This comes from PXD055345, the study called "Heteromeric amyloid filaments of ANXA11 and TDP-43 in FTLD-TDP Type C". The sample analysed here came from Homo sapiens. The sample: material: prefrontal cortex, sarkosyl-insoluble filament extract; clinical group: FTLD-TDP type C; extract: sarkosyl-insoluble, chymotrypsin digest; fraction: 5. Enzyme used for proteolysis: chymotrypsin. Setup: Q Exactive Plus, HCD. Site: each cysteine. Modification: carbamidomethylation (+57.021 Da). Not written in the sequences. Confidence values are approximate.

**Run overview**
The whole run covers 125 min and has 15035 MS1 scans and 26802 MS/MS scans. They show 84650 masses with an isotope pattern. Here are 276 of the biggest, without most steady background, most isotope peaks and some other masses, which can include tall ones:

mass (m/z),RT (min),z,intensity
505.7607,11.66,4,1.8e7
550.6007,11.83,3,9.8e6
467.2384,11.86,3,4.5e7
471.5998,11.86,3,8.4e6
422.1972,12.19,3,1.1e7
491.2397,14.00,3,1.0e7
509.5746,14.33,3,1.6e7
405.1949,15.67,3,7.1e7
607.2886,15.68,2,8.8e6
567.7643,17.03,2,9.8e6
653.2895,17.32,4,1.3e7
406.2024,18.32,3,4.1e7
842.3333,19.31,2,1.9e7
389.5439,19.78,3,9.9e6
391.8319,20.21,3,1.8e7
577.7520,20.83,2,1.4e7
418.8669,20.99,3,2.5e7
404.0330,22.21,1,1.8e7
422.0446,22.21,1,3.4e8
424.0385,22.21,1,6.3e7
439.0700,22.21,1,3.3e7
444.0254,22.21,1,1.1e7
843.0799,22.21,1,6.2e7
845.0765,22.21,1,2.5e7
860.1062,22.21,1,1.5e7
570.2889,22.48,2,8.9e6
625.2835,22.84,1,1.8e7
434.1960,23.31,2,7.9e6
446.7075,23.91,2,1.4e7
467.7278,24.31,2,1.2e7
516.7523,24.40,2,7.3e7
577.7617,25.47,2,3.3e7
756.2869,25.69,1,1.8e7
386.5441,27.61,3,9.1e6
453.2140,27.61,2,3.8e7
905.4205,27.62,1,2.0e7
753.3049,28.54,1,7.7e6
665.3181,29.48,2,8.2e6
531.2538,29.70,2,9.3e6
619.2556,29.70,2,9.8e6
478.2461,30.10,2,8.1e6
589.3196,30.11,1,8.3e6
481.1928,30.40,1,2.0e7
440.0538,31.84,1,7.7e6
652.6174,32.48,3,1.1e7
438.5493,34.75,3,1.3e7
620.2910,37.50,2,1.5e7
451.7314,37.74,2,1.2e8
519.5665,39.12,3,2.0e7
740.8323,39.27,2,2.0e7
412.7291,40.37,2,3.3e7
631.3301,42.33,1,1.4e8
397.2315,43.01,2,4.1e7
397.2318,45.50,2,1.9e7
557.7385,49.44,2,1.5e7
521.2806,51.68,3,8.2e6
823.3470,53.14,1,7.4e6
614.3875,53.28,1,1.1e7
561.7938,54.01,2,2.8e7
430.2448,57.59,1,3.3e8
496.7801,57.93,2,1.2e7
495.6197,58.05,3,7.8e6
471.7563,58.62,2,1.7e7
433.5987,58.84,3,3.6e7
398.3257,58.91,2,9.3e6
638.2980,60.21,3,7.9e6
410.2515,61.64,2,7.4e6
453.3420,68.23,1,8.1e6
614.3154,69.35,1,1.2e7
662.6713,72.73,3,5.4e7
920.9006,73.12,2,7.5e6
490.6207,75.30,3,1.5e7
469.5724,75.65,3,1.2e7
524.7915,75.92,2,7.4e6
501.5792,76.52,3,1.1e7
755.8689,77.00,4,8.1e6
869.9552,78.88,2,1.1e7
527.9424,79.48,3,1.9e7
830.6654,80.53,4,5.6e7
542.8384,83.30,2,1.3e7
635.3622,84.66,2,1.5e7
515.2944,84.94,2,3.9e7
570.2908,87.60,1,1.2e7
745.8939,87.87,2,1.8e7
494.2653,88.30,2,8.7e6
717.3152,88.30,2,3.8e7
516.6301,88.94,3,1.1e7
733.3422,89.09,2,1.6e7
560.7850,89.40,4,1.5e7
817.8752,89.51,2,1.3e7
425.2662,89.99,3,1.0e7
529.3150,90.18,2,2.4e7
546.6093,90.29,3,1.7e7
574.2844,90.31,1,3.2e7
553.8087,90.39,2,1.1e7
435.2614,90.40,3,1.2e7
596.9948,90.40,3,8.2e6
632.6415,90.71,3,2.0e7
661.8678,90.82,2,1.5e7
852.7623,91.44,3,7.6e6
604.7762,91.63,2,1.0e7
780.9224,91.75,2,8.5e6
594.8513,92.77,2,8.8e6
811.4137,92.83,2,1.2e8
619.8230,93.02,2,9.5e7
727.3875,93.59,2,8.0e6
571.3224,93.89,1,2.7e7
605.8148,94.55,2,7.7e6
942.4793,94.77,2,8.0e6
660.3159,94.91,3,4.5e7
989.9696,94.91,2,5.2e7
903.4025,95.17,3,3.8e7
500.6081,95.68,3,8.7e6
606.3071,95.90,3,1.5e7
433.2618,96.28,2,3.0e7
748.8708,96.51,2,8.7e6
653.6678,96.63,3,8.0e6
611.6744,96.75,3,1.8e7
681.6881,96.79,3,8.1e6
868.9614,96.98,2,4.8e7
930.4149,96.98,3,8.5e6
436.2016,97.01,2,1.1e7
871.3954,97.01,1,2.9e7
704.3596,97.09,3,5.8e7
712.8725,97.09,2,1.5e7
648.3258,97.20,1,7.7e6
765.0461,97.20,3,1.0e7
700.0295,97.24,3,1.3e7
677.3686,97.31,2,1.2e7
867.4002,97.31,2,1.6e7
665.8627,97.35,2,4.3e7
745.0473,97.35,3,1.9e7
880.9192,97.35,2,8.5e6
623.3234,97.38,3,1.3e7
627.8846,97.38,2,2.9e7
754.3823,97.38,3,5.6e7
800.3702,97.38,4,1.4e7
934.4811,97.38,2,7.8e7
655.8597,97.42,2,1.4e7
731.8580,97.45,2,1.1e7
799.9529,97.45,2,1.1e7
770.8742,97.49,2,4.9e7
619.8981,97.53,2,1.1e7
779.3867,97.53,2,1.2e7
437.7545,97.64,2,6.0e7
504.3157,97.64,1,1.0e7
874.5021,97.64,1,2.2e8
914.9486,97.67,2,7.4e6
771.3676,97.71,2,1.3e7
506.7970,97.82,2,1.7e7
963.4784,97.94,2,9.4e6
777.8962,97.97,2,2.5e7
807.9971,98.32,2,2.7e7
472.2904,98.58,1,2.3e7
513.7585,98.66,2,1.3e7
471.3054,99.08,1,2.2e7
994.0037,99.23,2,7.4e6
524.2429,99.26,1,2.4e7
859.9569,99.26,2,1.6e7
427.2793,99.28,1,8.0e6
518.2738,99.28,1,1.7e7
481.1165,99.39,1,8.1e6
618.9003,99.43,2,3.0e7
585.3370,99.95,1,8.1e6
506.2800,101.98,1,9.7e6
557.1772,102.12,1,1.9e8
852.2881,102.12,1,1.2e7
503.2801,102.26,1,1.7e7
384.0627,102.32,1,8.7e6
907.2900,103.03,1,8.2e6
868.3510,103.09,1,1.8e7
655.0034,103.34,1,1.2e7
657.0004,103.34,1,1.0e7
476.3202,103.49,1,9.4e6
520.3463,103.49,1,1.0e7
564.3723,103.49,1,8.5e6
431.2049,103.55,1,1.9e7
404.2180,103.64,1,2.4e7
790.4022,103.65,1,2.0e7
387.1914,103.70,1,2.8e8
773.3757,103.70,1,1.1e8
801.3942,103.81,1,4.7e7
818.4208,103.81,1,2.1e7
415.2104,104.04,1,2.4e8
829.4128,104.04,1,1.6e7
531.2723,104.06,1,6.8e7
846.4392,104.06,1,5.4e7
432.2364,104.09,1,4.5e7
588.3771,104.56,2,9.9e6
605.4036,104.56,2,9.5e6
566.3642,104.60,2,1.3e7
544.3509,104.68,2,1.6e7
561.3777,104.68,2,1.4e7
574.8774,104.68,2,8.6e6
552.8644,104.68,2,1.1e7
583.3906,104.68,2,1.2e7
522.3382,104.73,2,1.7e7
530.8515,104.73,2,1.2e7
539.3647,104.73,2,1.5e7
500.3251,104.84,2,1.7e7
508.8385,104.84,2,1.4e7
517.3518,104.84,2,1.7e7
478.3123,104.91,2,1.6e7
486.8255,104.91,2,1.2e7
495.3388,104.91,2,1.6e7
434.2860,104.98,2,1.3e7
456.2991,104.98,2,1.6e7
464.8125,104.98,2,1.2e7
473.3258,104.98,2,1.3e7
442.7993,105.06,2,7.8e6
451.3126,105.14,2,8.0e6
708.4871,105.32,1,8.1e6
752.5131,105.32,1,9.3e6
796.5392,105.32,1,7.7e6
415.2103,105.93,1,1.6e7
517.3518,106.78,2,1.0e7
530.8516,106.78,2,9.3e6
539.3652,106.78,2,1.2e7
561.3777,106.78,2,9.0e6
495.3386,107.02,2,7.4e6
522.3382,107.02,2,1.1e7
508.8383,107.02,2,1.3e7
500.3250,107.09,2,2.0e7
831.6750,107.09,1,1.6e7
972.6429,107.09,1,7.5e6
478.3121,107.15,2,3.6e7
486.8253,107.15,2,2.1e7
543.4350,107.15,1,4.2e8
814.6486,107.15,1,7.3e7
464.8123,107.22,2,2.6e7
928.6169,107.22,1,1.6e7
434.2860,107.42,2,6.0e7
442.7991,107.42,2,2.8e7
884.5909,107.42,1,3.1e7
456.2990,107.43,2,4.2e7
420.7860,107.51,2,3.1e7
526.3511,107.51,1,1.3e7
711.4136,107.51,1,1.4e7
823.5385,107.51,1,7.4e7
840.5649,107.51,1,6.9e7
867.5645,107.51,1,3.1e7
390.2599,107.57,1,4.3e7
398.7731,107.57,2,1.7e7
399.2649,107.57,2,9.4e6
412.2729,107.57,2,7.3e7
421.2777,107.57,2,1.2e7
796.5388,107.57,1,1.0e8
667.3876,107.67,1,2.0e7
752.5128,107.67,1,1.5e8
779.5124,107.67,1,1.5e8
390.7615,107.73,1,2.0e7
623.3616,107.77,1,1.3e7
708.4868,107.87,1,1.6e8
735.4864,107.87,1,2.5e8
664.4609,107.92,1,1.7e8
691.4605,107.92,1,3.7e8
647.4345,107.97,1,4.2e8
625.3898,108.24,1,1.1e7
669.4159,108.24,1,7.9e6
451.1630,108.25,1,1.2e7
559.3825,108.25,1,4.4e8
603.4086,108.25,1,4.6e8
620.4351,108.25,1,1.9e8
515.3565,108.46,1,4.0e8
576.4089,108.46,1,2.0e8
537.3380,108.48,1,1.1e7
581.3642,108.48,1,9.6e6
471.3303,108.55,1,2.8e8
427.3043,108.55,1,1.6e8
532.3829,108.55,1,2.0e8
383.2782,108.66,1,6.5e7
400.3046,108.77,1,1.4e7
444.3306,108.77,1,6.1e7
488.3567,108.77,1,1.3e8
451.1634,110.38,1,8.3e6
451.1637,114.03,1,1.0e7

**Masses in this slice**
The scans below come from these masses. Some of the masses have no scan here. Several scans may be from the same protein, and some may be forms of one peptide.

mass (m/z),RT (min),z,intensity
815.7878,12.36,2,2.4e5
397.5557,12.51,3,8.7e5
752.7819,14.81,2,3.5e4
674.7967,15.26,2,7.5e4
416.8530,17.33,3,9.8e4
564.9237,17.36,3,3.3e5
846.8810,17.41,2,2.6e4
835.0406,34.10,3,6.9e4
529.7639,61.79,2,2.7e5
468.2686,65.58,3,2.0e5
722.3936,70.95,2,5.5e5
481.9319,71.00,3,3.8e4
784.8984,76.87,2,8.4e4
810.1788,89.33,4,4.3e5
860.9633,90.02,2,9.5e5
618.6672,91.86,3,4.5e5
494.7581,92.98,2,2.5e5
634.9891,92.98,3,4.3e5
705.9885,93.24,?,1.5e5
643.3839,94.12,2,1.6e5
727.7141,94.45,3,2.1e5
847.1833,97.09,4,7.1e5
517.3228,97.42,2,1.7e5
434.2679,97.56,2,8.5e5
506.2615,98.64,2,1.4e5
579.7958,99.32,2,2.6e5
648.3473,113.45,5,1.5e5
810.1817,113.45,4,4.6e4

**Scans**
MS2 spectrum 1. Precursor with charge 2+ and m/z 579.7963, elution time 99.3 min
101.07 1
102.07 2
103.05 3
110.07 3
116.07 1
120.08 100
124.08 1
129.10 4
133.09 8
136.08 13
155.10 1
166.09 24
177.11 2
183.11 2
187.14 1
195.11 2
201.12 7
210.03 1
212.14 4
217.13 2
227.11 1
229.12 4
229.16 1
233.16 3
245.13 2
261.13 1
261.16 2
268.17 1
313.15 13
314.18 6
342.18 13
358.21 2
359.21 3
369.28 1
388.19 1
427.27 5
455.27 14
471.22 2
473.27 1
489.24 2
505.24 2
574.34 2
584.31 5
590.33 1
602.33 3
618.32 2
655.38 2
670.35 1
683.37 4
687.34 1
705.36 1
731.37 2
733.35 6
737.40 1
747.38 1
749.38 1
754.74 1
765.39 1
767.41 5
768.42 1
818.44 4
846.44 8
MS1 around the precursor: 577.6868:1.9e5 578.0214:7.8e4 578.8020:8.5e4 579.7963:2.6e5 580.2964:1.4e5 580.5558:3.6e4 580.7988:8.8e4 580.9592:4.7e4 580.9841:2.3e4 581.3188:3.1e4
Fragment ions:
166.09,y1
313.15,y2
670.35,y5
767.41,y6
229.12,b2
489.24,b4
733.35,b6
846.44,b7
471.22,b4-H2O
201.12,a2
705.36,a6
818.44,a7
195.11,internal-PP
217.13,internal-PF-CO
233.16,internal-FL-CO
245.13,internal-PF
261.16,internal-FL
342.18,internal-PPF
358.21,internal-PFL
455.27,internal-PPFL
505.24,internal-YPPF
602.33,internal-PPFLF
120.08,imm. F
136.08,imm. Y
Best hit: EVYPPFLFF 99%
From: Glutathione S-transferase 3, mitochondrial (MGST3, O14880)

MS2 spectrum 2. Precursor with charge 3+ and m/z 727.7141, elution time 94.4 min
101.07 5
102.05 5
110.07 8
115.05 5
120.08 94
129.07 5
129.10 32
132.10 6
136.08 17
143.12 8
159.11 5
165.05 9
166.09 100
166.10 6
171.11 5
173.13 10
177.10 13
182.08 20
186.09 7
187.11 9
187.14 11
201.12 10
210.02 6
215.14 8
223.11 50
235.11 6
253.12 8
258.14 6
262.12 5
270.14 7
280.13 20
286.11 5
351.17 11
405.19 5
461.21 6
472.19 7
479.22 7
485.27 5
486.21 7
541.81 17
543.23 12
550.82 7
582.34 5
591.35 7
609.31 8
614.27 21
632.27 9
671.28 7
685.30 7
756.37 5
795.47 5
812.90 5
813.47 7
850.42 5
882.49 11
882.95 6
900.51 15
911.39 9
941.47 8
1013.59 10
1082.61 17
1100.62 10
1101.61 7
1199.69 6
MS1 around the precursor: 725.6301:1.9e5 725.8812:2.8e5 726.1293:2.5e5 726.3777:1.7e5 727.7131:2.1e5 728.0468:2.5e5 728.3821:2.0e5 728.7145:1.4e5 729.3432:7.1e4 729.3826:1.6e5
Fragment ions:
166.09,y1
223.11,y2
280.13,y3
351.17,y4
479.22,y6
911.39,y12
485.27,b6
813.47,b9
900.51,b10
1013.59,b11
1100.62,b12
550.82,b12++
1199.69,b13
262.12,y3-H2O
795.47,b9-H2O
882.49,b10-H2O
1082.61,b12-H2O
541.81,b12-H2O++
591.35,b13-H2O++
129.10,a2
101.07,internal-AG-CO
115.05,internal-GG
129.07,internal-AG
143.12,internal-GL-CO
159.11,internal-SV-CO
171.11,internal-GL
173.13,internal-SI-CO
186.09,internal-AGG
187.11,internal-SV
201.12,internal-SI
258.14,internal-SVA
120.08,imm. F
Best hit: VGLGGTKSISISVAGGGGGFGAAGGF 90%
From: Keratin, type II cytoskeletal 2 epidermal (KRT2, P35908) (or a close relative), a common contaminant

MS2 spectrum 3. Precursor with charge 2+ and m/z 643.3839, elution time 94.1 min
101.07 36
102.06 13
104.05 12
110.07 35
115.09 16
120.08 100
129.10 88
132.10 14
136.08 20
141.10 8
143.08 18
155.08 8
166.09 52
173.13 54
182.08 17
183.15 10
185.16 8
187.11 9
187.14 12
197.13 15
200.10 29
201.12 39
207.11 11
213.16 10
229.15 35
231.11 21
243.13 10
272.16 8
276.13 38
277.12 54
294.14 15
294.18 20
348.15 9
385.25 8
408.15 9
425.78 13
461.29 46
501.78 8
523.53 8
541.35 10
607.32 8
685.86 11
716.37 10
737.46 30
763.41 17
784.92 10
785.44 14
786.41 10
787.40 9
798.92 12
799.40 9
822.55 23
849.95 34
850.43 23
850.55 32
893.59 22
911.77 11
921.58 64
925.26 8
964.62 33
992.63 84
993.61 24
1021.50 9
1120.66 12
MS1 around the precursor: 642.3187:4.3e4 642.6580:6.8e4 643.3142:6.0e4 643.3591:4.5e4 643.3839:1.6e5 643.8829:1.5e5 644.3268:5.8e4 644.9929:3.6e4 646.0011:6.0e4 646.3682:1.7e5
Fragment ions:
166.09,y1
294.14,y2
201.12,b2
272.16,b3
385.25,b4
541.35,b5
737.46,b7
850.55,b8
425.78,b8++
921.58,b9
461.29,b9++
992.63,b10
1120.66,b11
276.13,y2-H2O
277.12,y2-NH3
348.15,y3-NH3
173.13,a2
822.55,a8
893.59,a9
964.62,a10
115.09,internal-AA-CO
143.08,internal-AA
185.16,internal-VI-CO
197.13,internal-PV
200.10,internal-AQ
213.16,internal-VI
101.07,imm. Q
120.08,imm. F
Best hit: SLALRPVIAAQF 99%
From: Ubiquitin-protein ligase E3B (UBE3B, Q7Z3V4)

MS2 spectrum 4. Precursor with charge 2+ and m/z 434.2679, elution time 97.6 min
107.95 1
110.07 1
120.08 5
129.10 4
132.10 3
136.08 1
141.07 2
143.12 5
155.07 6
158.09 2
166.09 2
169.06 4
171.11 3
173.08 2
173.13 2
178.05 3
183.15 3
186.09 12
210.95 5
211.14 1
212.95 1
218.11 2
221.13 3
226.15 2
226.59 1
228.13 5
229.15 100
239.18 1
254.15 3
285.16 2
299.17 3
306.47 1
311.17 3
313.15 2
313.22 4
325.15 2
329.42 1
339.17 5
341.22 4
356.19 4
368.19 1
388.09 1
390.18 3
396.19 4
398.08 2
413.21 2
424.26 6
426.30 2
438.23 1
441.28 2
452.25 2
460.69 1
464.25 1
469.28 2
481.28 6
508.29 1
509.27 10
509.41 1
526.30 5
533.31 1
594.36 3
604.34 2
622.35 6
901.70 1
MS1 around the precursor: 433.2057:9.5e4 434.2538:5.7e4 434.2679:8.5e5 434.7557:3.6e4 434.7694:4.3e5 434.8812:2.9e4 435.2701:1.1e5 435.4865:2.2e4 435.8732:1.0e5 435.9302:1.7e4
Fragment ions:
132.10,y1
229.15,y2
186.09,b2
299.17,b3
356.19,b4
469.28,b5
526.30,b6
211.14,y2-H2O
169.06,b2-NH3
339.17,b4-NH3
452.25,b5-NH3
508.29,b6-H2O
509.27,b6-NH3
622.35,b7-NH3
158.09,a2
441.28,a5
143.12,internal-LG-CO
171.11,internal-LG
228.13,internal-NL
285.16,internal-NLG
341.22,internal-LGIG
Best hit: ANLGIGIPL 98%
From: Succinyl-CoA:3-ketoacid coenzyme A transferase 1, mitochondrial (OXCT1, P55809) (or a close relative)

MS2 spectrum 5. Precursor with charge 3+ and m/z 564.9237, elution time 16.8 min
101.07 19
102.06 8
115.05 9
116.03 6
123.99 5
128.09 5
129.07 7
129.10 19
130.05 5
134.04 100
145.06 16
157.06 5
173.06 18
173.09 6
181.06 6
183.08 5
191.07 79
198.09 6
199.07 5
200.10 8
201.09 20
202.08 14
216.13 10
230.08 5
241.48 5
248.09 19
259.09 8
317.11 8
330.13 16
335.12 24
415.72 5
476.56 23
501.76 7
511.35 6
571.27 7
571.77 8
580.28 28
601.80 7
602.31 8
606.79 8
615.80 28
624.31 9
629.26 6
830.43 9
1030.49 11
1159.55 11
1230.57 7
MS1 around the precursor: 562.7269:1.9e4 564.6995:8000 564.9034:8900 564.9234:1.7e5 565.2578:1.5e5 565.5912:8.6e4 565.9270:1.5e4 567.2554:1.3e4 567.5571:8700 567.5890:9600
Fragment ions:
134.04,y1
191.07,y2
248.09,y3
335.12,y4
216.13,b2
173.09,b3++
830.43,b7
415.72,b7++
1159.55,b10
580.28,b10++
615.80,b11++
116.03,y1-H2O
173.06,y2-H2O
230.08,y3-H2O
317.11,y4-H2O
571.27,b10-H2O++
571.77,b10-NH3++
606.79,b11-H2O++
115.05,internal-GG
145.06,internal-SG
183.08,internal-AE-H2O
200.10,internal-AQ
201.09,internal-AE
202.08,internal-SGG
259.09,internal-EE
330.13,internal-AEE
101.07,imm. Q
102.06,imm. E
Best hit: SKEKEEVAEEAQSGGD 99%
From: Gamma-synuclein (SNCG, O76070)

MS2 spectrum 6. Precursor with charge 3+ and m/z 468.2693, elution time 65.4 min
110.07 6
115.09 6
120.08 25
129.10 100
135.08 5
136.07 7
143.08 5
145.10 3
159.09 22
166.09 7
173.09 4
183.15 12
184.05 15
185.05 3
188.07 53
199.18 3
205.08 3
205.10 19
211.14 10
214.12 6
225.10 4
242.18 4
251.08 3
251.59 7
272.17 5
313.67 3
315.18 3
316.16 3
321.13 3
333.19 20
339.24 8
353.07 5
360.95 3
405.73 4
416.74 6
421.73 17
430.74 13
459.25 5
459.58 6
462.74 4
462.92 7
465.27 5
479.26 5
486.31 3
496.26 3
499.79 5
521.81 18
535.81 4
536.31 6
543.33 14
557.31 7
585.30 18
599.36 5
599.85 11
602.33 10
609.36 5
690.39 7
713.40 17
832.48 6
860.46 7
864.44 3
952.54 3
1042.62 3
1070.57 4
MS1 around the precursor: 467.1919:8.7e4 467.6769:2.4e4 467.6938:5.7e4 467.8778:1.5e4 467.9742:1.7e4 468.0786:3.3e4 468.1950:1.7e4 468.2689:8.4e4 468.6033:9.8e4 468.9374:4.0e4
Fragment ions:
205.10,y1
333.19,y2
543.33,y4
272.17,y4++
690.39,y5
173.09,b2
585.30,b6
713.40,b7
860.46,b8
430.74,b8++
479.26,b9++
535.81,b10++
599.85,b11++
315.18,y2-H2O
316.16,y2-NH3
465.27,y8-NH3++
496.26,b5-H2O
421.73,b8-H2O++
145.10,a2
557.31,a6
832.48,a8
339.24,internal-PIK
486.31,internal-KFPI
120.08,imm. F
159.09,imm. W
Best hit: TARQGAKFPIKW 99%
From: Tyrosine-protein kinase Yes (YES1, P07947) (or a close relative)

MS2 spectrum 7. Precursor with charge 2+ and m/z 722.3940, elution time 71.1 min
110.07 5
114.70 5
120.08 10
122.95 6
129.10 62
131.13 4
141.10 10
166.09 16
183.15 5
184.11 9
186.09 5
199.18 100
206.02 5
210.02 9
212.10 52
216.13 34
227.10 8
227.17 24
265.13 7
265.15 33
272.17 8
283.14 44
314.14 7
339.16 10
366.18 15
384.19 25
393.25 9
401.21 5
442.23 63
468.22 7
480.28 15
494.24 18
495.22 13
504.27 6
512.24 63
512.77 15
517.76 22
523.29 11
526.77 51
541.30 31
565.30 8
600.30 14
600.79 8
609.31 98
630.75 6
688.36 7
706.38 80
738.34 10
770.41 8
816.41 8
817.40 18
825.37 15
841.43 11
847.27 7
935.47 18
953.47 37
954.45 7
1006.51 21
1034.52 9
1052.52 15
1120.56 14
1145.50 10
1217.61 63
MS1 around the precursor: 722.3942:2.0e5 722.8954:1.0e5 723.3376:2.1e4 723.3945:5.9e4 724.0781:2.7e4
Fragment ions:
166.09,y1
265.15,y2
393.25,y3
480.28,y4
706.38,y6
1006.51,y9
1120.56,y10
1217.61,y11
609.31,y11++
227.17,b2
688.36,y6-H2O
817.40,y7-NH3
600.30,y11-H2O++
600.79,y11-NH3++
1034.52,b10-NH3
199.18,a2
184.11,internal-PN-CO
186.09,internal-NA
212.10,internal-PN
216.13,internal-SK
227.10,internal-PE
283.14,internal-PNA
314.14,internal-PES
384.19,internal-PNAT
442.23,internal-PESK
512.24,internal-PNATQ
541.30,internal-PESKV
120.08,imm. F
Best hit: LIPNATQPESKVF 99%
From: 14-3-3 protein beta/alpha (YWHAB, P31946)

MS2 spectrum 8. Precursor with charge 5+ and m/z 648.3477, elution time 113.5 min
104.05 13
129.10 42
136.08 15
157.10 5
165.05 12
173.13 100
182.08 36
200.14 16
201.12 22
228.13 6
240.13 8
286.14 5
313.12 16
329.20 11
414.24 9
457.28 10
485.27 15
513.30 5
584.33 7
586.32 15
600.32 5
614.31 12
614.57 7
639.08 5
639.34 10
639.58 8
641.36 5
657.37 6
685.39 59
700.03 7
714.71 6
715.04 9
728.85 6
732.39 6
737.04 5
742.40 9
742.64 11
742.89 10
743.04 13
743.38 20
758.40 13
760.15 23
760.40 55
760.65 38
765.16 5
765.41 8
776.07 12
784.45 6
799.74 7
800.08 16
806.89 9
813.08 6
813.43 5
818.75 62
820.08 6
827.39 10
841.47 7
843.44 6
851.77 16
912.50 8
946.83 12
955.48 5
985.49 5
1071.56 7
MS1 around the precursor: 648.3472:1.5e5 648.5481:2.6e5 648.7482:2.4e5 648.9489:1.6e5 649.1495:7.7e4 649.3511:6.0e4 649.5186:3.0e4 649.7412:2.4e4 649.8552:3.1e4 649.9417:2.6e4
Fragment ions:
182.08,y1
313.12,y2
827.39,y7
955.48,y8
728.85,y13++
806.89,y15++
985.49,y18++
700.03,y19+++
743.04,y20+++
776.07,y21+++
799.74,y22+++
818.75,y23+++
851.77,y24+++
946.83,y27+++
201.12,b2
586.32,b6
685.39,b7
784.45,b8
841.47,b9
912.50,b10
173.13,a2
129.10,internal-GV-CO
157.10,internal-GV
200.14,internal-AK
228.13,internal-VGA
286.14,internal-EGV
104.05,imm. M
136.08,imm. Y
743.38,y20+++ isotope
800.08,y22+++ isotope
Best hit: SIAKEGVVGAVEKTKQGVTEAAEKTKEGVMY 99%
From: Gamma-synuclein (SNCG, O76070)

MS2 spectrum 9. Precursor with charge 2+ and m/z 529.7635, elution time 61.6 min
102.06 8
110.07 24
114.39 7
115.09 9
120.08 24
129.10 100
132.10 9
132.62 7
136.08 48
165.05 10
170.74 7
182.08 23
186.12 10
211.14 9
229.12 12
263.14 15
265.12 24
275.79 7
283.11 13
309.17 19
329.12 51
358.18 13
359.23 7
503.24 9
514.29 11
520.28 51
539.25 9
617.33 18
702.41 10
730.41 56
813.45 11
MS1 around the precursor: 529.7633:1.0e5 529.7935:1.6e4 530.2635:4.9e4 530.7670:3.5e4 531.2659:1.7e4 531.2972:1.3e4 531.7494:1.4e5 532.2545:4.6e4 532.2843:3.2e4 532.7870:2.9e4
Fragment ions:
182.08,y1
329.12,y2
539.25,y4
520.28,b4
617.33,b5
309.17,b5++
730.41,b6
265.12,y2-CH4SO
211.14,b2-NH3
702.41,a6
229.12,internal-VE
358.18,internal-PIM(+15.99)
102.06,imm. E
136.08,imm. Y
Best hit: KVEYPIM(+15.99)Y 99%
From: Glutathione S-transferase 3, mitochondrial (MGST3, O14880)

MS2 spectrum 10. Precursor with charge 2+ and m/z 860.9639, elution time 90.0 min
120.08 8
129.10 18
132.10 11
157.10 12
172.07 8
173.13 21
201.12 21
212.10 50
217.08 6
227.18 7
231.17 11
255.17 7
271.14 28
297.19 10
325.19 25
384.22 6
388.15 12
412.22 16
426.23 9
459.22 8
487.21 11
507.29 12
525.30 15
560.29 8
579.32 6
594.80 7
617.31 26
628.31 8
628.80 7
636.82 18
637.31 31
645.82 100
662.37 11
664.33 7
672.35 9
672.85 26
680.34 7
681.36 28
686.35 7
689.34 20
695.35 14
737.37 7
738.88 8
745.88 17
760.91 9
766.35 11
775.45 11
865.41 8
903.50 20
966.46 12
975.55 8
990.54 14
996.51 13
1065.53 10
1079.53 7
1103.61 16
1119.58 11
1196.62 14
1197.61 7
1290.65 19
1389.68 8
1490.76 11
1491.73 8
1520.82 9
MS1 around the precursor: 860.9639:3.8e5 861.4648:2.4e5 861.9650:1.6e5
Fragment ions:
132.10,y1
231.17,y2
996.51,y9
1196.62,y11
1520.82,y14
760.91,y14++
201.12,b2
412.22,b4
525.30,b5
1103.61,b10
1490.76,b14
745.88,b14++
384.22,y4-H2O
507.29,b5-H2O
737.37,b14-NH3++
173.13,a2
271.14,internal-NGV
325.19,internal-PNI
388.15,internal-SENG
426.23,internal-PNIT
662.37,internal-PNITVH
Best hit: ISPNITVHLQSENGVL 99%
From: Succinyl-CoA:3-ketoacid coenzyme A transferase 1, mitochondrial (OXCT1, P55809)

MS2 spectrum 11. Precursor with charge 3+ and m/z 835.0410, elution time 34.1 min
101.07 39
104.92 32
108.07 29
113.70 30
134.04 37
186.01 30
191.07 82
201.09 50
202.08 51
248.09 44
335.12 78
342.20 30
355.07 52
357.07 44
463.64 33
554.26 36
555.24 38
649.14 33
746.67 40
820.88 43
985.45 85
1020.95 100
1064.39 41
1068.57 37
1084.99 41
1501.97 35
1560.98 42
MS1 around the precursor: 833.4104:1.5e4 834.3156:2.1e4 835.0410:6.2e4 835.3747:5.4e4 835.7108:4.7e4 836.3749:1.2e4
Against scan 5, this peptide measures about 810.35 Da heavier. Shared peaks include scan 5's y1, y2, y3 and y4. Shifted by that mass, divided by the ion's charge: scan 5's b7++ to 820.88 (b15++ here), b10++ to 985.45 (b18++ here), b11++ to 1020.95 (b19++ here).
Fragment ions:
134.04,y1
191.07,y2
248.09,y3
335.12,y4
554.26,b5
820.88,b15++
985.45,b18++
1020.95,b19++
1084.99,b20++
201.09,internal-EA
202.08,internal-SGG
101.07,imm. Q
Best hit: APQQEGEASKEKEEVAEEAQSGGD 90%
From: Gamma-synuclein (SNCG, O76070)

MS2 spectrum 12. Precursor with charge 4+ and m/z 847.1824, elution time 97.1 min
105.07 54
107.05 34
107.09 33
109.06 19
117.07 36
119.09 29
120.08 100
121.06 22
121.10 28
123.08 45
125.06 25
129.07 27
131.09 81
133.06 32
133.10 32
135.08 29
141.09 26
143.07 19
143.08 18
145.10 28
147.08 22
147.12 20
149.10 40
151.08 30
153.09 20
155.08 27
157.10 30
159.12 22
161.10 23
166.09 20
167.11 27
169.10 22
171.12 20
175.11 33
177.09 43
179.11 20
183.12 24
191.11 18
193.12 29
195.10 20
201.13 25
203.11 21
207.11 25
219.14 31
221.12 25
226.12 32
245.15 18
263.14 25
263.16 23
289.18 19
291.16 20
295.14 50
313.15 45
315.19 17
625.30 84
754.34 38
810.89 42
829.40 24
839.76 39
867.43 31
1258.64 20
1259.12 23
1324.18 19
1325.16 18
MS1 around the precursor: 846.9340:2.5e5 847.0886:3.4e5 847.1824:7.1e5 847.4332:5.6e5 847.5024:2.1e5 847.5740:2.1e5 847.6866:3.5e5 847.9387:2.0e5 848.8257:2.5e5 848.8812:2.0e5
Fragment ions:
166.09,y1
313.15,y2
625.30,y6
1258.64,y24++
754.34,b14++
810.89,b15++
867.43,b16++
1324.18,b25++
1259.12,b24-NH3++
226.12,internal-PGA
120.08,imm. F
Best hit: GLGPYPRQHEADADLINAGKETVTILPGASFF at M+1 65%; alternatively GLGPYPRQHEADADLIN(+0.98)AGKETVTILPGASFF 20%
The 1 Da shift has two readings: isotope or deamidation.
From: Succinyl-CoA:3-ketoacid coenzyme A transferase 1, mitochondrial (OXCT1, P55809)

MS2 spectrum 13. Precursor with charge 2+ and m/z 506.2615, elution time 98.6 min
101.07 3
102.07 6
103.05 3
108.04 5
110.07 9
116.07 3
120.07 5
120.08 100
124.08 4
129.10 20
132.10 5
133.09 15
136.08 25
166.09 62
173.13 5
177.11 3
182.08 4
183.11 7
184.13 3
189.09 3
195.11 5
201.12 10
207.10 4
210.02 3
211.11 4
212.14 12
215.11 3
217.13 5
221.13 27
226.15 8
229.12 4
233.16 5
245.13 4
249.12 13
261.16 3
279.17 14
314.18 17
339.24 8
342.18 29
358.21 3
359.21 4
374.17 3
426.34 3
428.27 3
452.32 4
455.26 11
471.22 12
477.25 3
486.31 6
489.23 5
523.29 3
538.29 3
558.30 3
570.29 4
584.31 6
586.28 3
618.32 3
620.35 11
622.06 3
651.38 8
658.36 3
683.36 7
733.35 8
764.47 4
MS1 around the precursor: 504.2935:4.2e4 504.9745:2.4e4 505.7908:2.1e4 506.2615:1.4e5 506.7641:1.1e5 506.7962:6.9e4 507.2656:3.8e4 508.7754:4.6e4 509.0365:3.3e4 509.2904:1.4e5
Compared with scan 1, the neutral mass is about 147.07 Da lighter. The peaks in common include scan 1's b2, b4, b6 and y1. Moved by the same mass: that scan's y5 to 523.29 (y4 here), y6 to 620.35 (y5 here).
Fragment ions:
166.09,y1
279.17,y2
523.29,y4
620.35,y5
229.12,b2
489.23,b4
586.28,b5
733.35,b6
261.16,y2-H2O
211.11,b2-H2O
374.17,b3-H2O
471.22,b4-H2O
201.12,a2
195.11,internal-PP
217.13,internal-PF-CO
245.13,internal-PF
342.18,internal-PPF
358.21,internal-PFL
455.26,internal-PPFL
120.08,imm. F
136.08,imm. Y
Best hit: EVYPPFLF 99%
From: Glutathione S-transferase 3, mitochondrial (MGST3, O14880)

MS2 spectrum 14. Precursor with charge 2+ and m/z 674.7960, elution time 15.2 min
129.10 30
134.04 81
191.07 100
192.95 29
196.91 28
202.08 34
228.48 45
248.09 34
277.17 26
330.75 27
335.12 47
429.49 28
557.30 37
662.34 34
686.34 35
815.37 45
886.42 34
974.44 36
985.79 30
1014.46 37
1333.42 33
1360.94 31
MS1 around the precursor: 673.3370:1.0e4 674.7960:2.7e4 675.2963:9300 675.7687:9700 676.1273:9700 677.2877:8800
Against scan 5, the neutral mass is about 344.17 Da lighter. The peaks in common include scan 5's y1, y2, y3 and y4. Shifted by that mass: that scan's b10 to 815.37 (b7 here).
Fragment ions:
134.04,y1
191.07,y2
248.09,y3
335.12,y4
557.30,b5
686.34,b6
815.37,b7
886.42,b8
1014.46,b9
202.08,internal-SGG
Best hit: KEEVAEEAQSGGD 99%
From: Gamma-synuclein (SNCG, O76070)

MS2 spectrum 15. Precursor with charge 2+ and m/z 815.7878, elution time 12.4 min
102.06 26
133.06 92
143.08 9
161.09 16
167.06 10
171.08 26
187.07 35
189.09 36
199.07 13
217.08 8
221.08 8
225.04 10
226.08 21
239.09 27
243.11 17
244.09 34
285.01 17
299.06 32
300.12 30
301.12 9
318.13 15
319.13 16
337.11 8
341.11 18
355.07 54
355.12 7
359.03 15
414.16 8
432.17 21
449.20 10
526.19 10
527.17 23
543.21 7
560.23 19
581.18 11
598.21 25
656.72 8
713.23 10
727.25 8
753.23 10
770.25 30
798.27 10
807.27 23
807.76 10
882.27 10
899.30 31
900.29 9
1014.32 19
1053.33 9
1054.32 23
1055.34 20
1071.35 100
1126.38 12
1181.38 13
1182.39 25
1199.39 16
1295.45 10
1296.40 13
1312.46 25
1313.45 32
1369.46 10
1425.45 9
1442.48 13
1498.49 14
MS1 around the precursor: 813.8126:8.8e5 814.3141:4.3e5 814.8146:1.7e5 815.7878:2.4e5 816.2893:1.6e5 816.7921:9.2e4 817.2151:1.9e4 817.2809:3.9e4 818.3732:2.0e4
Fragment ions:
133.06,y1
319.13,y3
527.17,y5
598.21,y6
713.23,y7
770.25,y8
899.30,y9
1071.35,y11
1313.45,y13
189.09,b2
318.13,b3
432.17,b4
560.23,b5
1312.46,b13
1369.46,b14
244.09,y2-H2O
301.12,y3-H2O
581.18,y6-NH3
753.23,y8-NH3
882.27,y9-NH3
1053.33,y11-H2O
1054.32,y11-NH3
1182.39,y12-NH3
171.08,b2-H2O
300.12,b3-H2O
414.16,b4-H2O
543.21,b5-NH3
161.09,a2
807.27,p-NH3++
187.07,internal-EG
199.07,internal-SE-H2O
217.08,internal-SE
243.11,internal-NQ
337.11,internal-AGE(+21.98)G
102.06,imm. E
Best hit: TSENQGDEGDAGEGEN + a sodium ion in place of a proton (+21.982 Da) (site open) 90%
From: 14-3-3 protein beta/alpha (YWHAB, P31946)

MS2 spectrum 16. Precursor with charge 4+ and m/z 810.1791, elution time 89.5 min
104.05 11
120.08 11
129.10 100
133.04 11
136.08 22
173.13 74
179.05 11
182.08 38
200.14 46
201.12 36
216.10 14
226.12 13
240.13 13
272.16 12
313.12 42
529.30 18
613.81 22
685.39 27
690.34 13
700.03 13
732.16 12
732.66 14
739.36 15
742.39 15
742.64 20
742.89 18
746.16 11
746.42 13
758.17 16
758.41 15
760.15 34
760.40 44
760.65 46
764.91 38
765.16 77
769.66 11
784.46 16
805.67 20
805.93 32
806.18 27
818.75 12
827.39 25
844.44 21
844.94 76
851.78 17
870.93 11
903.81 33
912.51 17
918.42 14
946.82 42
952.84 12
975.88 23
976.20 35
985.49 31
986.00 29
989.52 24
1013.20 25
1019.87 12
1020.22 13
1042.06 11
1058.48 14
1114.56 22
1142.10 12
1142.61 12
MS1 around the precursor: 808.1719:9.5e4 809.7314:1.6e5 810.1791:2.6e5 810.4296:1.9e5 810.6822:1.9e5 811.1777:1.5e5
Same neutral mass as scan 8, in a different charge state, but 24 min earlier. Shared peaks include that scan's y1, y2, y7, y18++, y19+++, y23+++, y24+++ and y27+++.
Fragment ions:
182.08,y1
313.12,y2
827.39,y7
613.81,y11++
870.93,y16++
985.49,y18++
700.03,y19+++
818.75,y23+++
851.78,y24+++
903.81,y26+++
946.82,y27+++
989.52,y28+++
742.39,y28++++
1013.20,y29+++
760.15,y29++++
201.12,b2
272.16,b3
529.30,b5
685.39,b7
784.46,b8
912.51,b10
1042.06,b21++
1142.10,b23++
975.88,b29+++
173.13,a2
805.67,p-H2O++++
805.93,p-NH3++++
200.14,internal-AK
104.05,imm. M
136.08,imm. Y
742.64,y28++++ isotope
742.89,y28++++ 2nd isotope
806.18,p-NH3++++ isotope
Best hit: SIAKEGVVGAVEKTKQGVTEAAEKTKEGVMY 99%
From: Gamma-synuclein (SNCG, O76070)

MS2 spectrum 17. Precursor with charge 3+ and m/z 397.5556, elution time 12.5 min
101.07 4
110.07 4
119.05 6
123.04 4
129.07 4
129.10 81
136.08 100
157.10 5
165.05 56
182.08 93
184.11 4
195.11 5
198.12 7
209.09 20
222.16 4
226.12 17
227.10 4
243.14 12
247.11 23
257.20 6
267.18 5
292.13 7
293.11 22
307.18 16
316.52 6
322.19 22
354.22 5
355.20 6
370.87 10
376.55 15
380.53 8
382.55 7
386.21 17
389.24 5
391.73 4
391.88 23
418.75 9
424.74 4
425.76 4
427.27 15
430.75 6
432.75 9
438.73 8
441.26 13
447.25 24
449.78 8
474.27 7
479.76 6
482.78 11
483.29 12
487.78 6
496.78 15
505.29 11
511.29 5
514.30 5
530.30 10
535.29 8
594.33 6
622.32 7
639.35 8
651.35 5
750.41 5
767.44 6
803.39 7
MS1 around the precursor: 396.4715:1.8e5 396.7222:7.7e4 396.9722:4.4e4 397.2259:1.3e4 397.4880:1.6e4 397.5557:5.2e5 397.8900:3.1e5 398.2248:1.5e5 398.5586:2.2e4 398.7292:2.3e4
Fragment ions:
182.08,y1
594.33,y5
243.14,b2
391.73,b7++
441.26,b8++
505.29,b9++
292.13,y2-H2O
293.11,y2-NH3
530.30,y9-NH3++
226.12,b2-NH3
354.22,b3-NH3
432.75,b8-NH3++
496.78,b9-NH3++
391.88,p-NH3+++
355.20,internal-KPE
511.29,internal-PEKGV
639.35,internal-PEKGVQ
101.07,imm. Q
136.08,imm. Y
Best hit: NKKPEKGVQY 95%
From: IQ motif and SEC7 domain-containing protein 1 (IQSEC1, Q6DN90)

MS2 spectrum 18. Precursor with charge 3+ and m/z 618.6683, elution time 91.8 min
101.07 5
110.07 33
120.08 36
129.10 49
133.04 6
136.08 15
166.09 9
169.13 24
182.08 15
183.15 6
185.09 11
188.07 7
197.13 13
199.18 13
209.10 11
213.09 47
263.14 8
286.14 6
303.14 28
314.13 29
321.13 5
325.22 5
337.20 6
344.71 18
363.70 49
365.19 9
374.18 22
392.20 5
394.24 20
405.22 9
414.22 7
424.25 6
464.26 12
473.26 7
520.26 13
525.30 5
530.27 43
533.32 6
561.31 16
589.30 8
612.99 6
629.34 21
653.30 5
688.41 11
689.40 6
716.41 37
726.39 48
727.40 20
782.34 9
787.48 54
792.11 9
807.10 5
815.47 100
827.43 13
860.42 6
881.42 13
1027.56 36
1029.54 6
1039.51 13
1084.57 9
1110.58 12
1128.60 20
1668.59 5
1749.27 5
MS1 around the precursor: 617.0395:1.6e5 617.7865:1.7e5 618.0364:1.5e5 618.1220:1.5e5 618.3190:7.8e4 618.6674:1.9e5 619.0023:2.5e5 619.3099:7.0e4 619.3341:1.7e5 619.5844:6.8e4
Fragment ions:
166.09,y1
303.14,y2
374.18,y3
473.26,y4
530.27,y5
629.34,y6
726.39,y7
363.70,y7++
827.43,y8
414.22,y8++
1039.51,y10
520.26,y10++
716.41,b6
815.47,b7
1027.56,b9
1128.60,b10
405.22,y8-H2O++
1110.58,b10-H2O
199.18,a2
688.41,a6
787.48,a7
612.99,p-NH3+++
169.13,internal-VP-CO
185.09,internal-PD-CO
197.13,internal-VP
209.10,internal-AH
213.09,internal-PD
314.13,internal-PDT
365.19,internal-GVAH
424.25,internal-PVGVA
561.31,internal-PVGVAH
110.07,imm. H
120.08,imm. F
Best hit: LIERGFVPDTPVGVAHF 99%
From: IQ motif and SEC7 domain-containing protein 1 (IQSEC1, Q6DN90)

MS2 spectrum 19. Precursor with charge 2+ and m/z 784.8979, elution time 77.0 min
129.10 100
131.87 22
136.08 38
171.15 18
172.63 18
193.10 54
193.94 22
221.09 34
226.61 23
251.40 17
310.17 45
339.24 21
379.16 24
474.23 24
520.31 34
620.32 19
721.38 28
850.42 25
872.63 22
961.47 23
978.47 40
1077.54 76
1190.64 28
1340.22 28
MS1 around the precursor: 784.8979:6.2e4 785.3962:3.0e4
Fragment ions:
310.17,y2
520.31,y4
721.38,y7
850.42,y8
1077.54,y10
1190.64,y11
221.09,b2
379.16,b4
961.47,y9-NH3
474.23,b5-H2O
193.10,a2
339.24,internal-PIK
136.08,imm. Y
Best hit: GYGTLVQEGGSPIKY 99%
From: Succinyl-CoA:3-ketoacid coenzyme A transferase 1, mitochondrial (OXCT1, P55809)

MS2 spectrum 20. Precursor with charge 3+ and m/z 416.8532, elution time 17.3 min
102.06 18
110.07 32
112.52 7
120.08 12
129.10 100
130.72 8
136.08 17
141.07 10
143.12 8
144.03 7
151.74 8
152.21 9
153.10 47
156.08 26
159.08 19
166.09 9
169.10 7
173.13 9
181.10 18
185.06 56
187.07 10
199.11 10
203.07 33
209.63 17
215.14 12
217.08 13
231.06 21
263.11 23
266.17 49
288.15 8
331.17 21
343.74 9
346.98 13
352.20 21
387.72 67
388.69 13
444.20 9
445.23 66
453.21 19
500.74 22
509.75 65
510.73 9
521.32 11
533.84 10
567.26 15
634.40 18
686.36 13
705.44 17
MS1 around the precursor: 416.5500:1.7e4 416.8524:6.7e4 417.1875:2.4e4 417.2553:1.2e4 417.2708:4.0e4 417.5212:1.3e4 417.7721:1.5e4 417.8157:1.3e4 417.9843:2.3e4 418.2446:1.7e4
Fragment ions:
266.17,y4++
352.20,y6++
387.72,y7++
445.23,y8++
509.75,y9++
567.26,y10++
231.06,b2
686.36,y6-NH3
500.74,y9-H2O++
203.07,a2
102.06,imm. E
Best hit: DDEDAGDSRRL 99%
From: Regulating synaptic membrane exocytosis protein 4 (RIMS4, Q9H426)

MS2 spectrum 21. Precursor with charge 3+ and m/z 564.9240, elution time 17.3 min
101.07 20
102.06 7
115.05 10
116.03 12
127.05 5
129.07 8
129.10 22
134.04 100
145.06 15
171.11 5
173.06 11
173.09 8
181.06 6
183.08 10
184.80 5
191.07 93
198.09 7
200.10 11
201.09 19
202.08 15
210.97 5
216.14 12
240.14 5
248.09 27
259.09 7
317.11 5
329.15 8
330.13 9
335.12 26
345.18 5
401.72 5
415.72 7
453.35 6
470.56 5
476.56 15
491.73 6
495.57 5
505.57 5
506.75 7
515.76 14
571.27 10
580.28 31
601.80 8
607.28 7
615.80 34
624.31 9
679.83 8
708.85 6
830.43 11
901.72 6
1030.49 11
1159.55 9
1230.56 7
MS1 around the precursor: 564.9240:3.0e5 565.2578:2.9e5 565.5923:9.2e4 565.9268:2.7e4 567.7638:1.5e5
The same precursor as scan 5. The peaks in common include scan 5's b7++, b10, b10++, b11++, y1, y2, y3 and y4.
Fragment ions:
134.04,y1
191.07,y2
248.09,y3
335.12,y4
216.14,b2
345.18,b3
173.09,b3++
830.43,b7
415.72,b7++
515.76,b9++
1159.55,b10
580.28,b10++
615.80,b11++
679.83,b12++
116.03,y1-H2O
173.06,y2-H2O
317.11,y4-H2O
506.75,b9-H2O++
571.27,b10-H2O++
607.28,b11-NH3++
115.05,internal-GG
127.05,internal-SG-H2O
145.06,internal-SG
171.11,internal-VA
183.08,internal-AE-H2O
200.10,internal-AQ
201.09,internal-AE
202.08,internal-SGG
259.09,internal-EE
329.15,internal-EAQ
330.13,internal-AEE
101.07,imm. Q
102.06,imm. E
Best hit: SKEKEEVAEEAQSGGD 99%
From: Gamma-synuclein (SNCG, O76070)

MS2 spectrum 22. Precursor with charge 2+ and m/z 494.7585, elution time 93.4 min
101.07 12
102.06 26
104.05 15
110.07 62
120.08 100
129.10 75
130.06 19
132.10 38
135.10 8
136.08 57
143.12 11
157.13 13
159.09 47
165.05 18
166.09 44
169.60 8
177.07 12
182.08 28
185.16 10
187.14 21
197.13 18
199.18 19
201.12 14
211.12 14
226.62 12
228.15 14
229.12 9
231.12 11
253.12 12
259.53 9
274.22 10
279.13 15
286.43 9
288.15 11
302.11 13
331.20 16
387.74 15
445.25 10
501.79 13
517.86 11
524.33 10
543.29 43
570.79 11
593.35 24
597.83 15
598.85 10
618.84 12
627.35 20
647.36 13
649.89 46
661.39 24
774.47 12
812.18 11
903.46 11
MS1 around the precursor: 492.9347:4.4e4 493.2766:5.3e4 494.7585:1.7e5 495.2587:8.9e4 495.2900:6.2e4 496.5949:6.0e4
Fragment ions: none
Best hit: no reliable match

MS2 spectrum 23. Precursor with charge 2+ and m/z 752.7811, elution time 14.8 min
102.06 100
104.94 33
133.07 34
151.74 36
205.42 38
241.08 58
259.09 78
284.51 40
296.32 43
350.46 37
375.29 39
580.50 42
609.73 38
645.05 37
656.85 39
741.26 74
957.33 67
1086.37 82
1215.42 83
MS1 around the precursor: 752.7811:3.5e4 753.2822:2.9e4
Fragment ions:
741.26,b6
957.33,b8
1086.37,b9
1215.42,b10
102.06,imm. E
Best hit: HESEEESEEEEAA 85%
From: Probable RNA-binding protein EIF1AD (EIF1AD, Q8N9N8)

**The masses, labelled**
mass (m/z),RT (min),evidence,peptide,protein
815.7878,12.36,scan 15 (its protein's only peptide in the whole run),"TSENQGDEGDAGEGEN and a sodium ion in place of a proton (+21.982 Da), position not fixed by the fragments",YWHAB (rests on one peptide)
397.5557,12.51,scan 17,NKKPEKGVQY,IQSEC1
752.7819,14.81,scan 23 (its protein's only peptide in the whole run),HESEEESEEEEAA,EIF1AD (rests on one peptide)
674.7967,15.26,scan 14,KEEVAEEAQSGGD,SNCG
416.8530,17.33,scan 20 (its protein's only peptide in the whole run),DDEDAGDSRRL,RIMS4 (rests on one peptide)
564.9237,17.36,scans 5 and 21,SKEKEEVAEEAQSGGD,SNCG
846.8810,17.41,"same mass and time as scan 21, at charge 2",SKEKEEVAEEAQSGGD,SNCG
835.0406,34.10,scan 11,APQQEGEASKEKEEVAEEAQSGGD,SNCG
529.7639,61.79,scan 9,KVEYPIM(+15.99)Y,MGST3
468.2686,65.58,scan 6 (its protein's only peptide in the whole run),TARQGAKFPIKW,YES1 (or a close relative) (rests on one peptide)
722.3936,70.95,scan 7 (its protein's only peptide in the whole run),LIPNATQPESKVF,YWHAB (rests on one peptide)
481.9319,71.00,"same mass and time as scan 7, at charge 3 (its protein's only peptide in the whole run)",LIPNATQPESKVF,YWHAB (rests on one peptide)
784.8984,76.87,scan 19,GYGTLVQEGGSPIKY,OXCT1
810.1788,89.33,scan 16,SIAKEGVVGAVEKTKQGVTEAAEKTKEGVMY,SNCG
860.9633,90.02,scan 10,ISPNITVHLQSENGVL,OXCT1
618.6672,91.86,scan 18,LIERGFVPDTPVGVAHF,IQSEC1
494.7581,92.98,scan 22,unknown,-
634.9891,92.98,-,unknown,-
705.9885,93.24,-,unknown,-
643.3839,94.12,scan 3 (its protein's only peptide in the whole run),SLALRPVIAAQF,UBE3B (rests on one peptide)
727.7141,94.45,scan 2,VGLGGTKSISISVAGGGGGFGAAGGF,"KRT2 (or a close relative), a contaminant"
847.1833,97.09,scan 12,GLGPYPRQHEADADLINAGKETVTILPGASFF at M+1 (uncertain),OXCT1
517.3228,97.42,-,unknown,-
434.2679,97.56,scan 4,ANLGIGIPL,OXCT1 (or a close relative)
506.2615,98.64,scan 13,EVYPPFLF,MGST3
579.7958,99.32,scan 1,EVYPPFLFF,MGST3
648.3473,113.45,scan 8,SIAKEGVVGAVEKTKQGVTEAAEKTKEGVMY,SNCG
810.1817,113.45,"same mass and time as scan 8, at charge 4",SIAKEGVVGAVEKTKQGVTEAAEKTKEGVMY,SNCG

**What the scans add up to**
- Scans 1, 9 and 13: 3 peptides of Glutathione S-transferase 3, mitochondrial (MGST3, O14880). These scans cover residues 37-44 and 66-74 of its 152 residues.
- Scans 4, 10, 12 and 19: 4 peptides of Succinyl-CoA:3-ketoacid coenzyme A transferase 1, mitochondrial (OXCT1, P55809). These scans cover residues 160-174, 319-327 and 333-380 of its 520 residues. 1 of the peptides could also come from a close relative.
- Scans 5, 8, 11, 14, 16 and 21: 4 peptides of Gamma-synuclein (SNCG, O76070). These scans cover residues 9-39 and 104-127 of its 127 residues.
- Scans 7 and 15: 2 peptides of 14-3-3 protein beta/alpha (YWHAB, P31946). These scans cover residues 107-119 and 231-246 of its 246 residues.
- Scans 17 and 18: 2 peptides of IQ motif and SEC7 domain-containing protein 1 (IQSEC1, Q6DN90). These scans cover residues 536-562 of its 963 residues.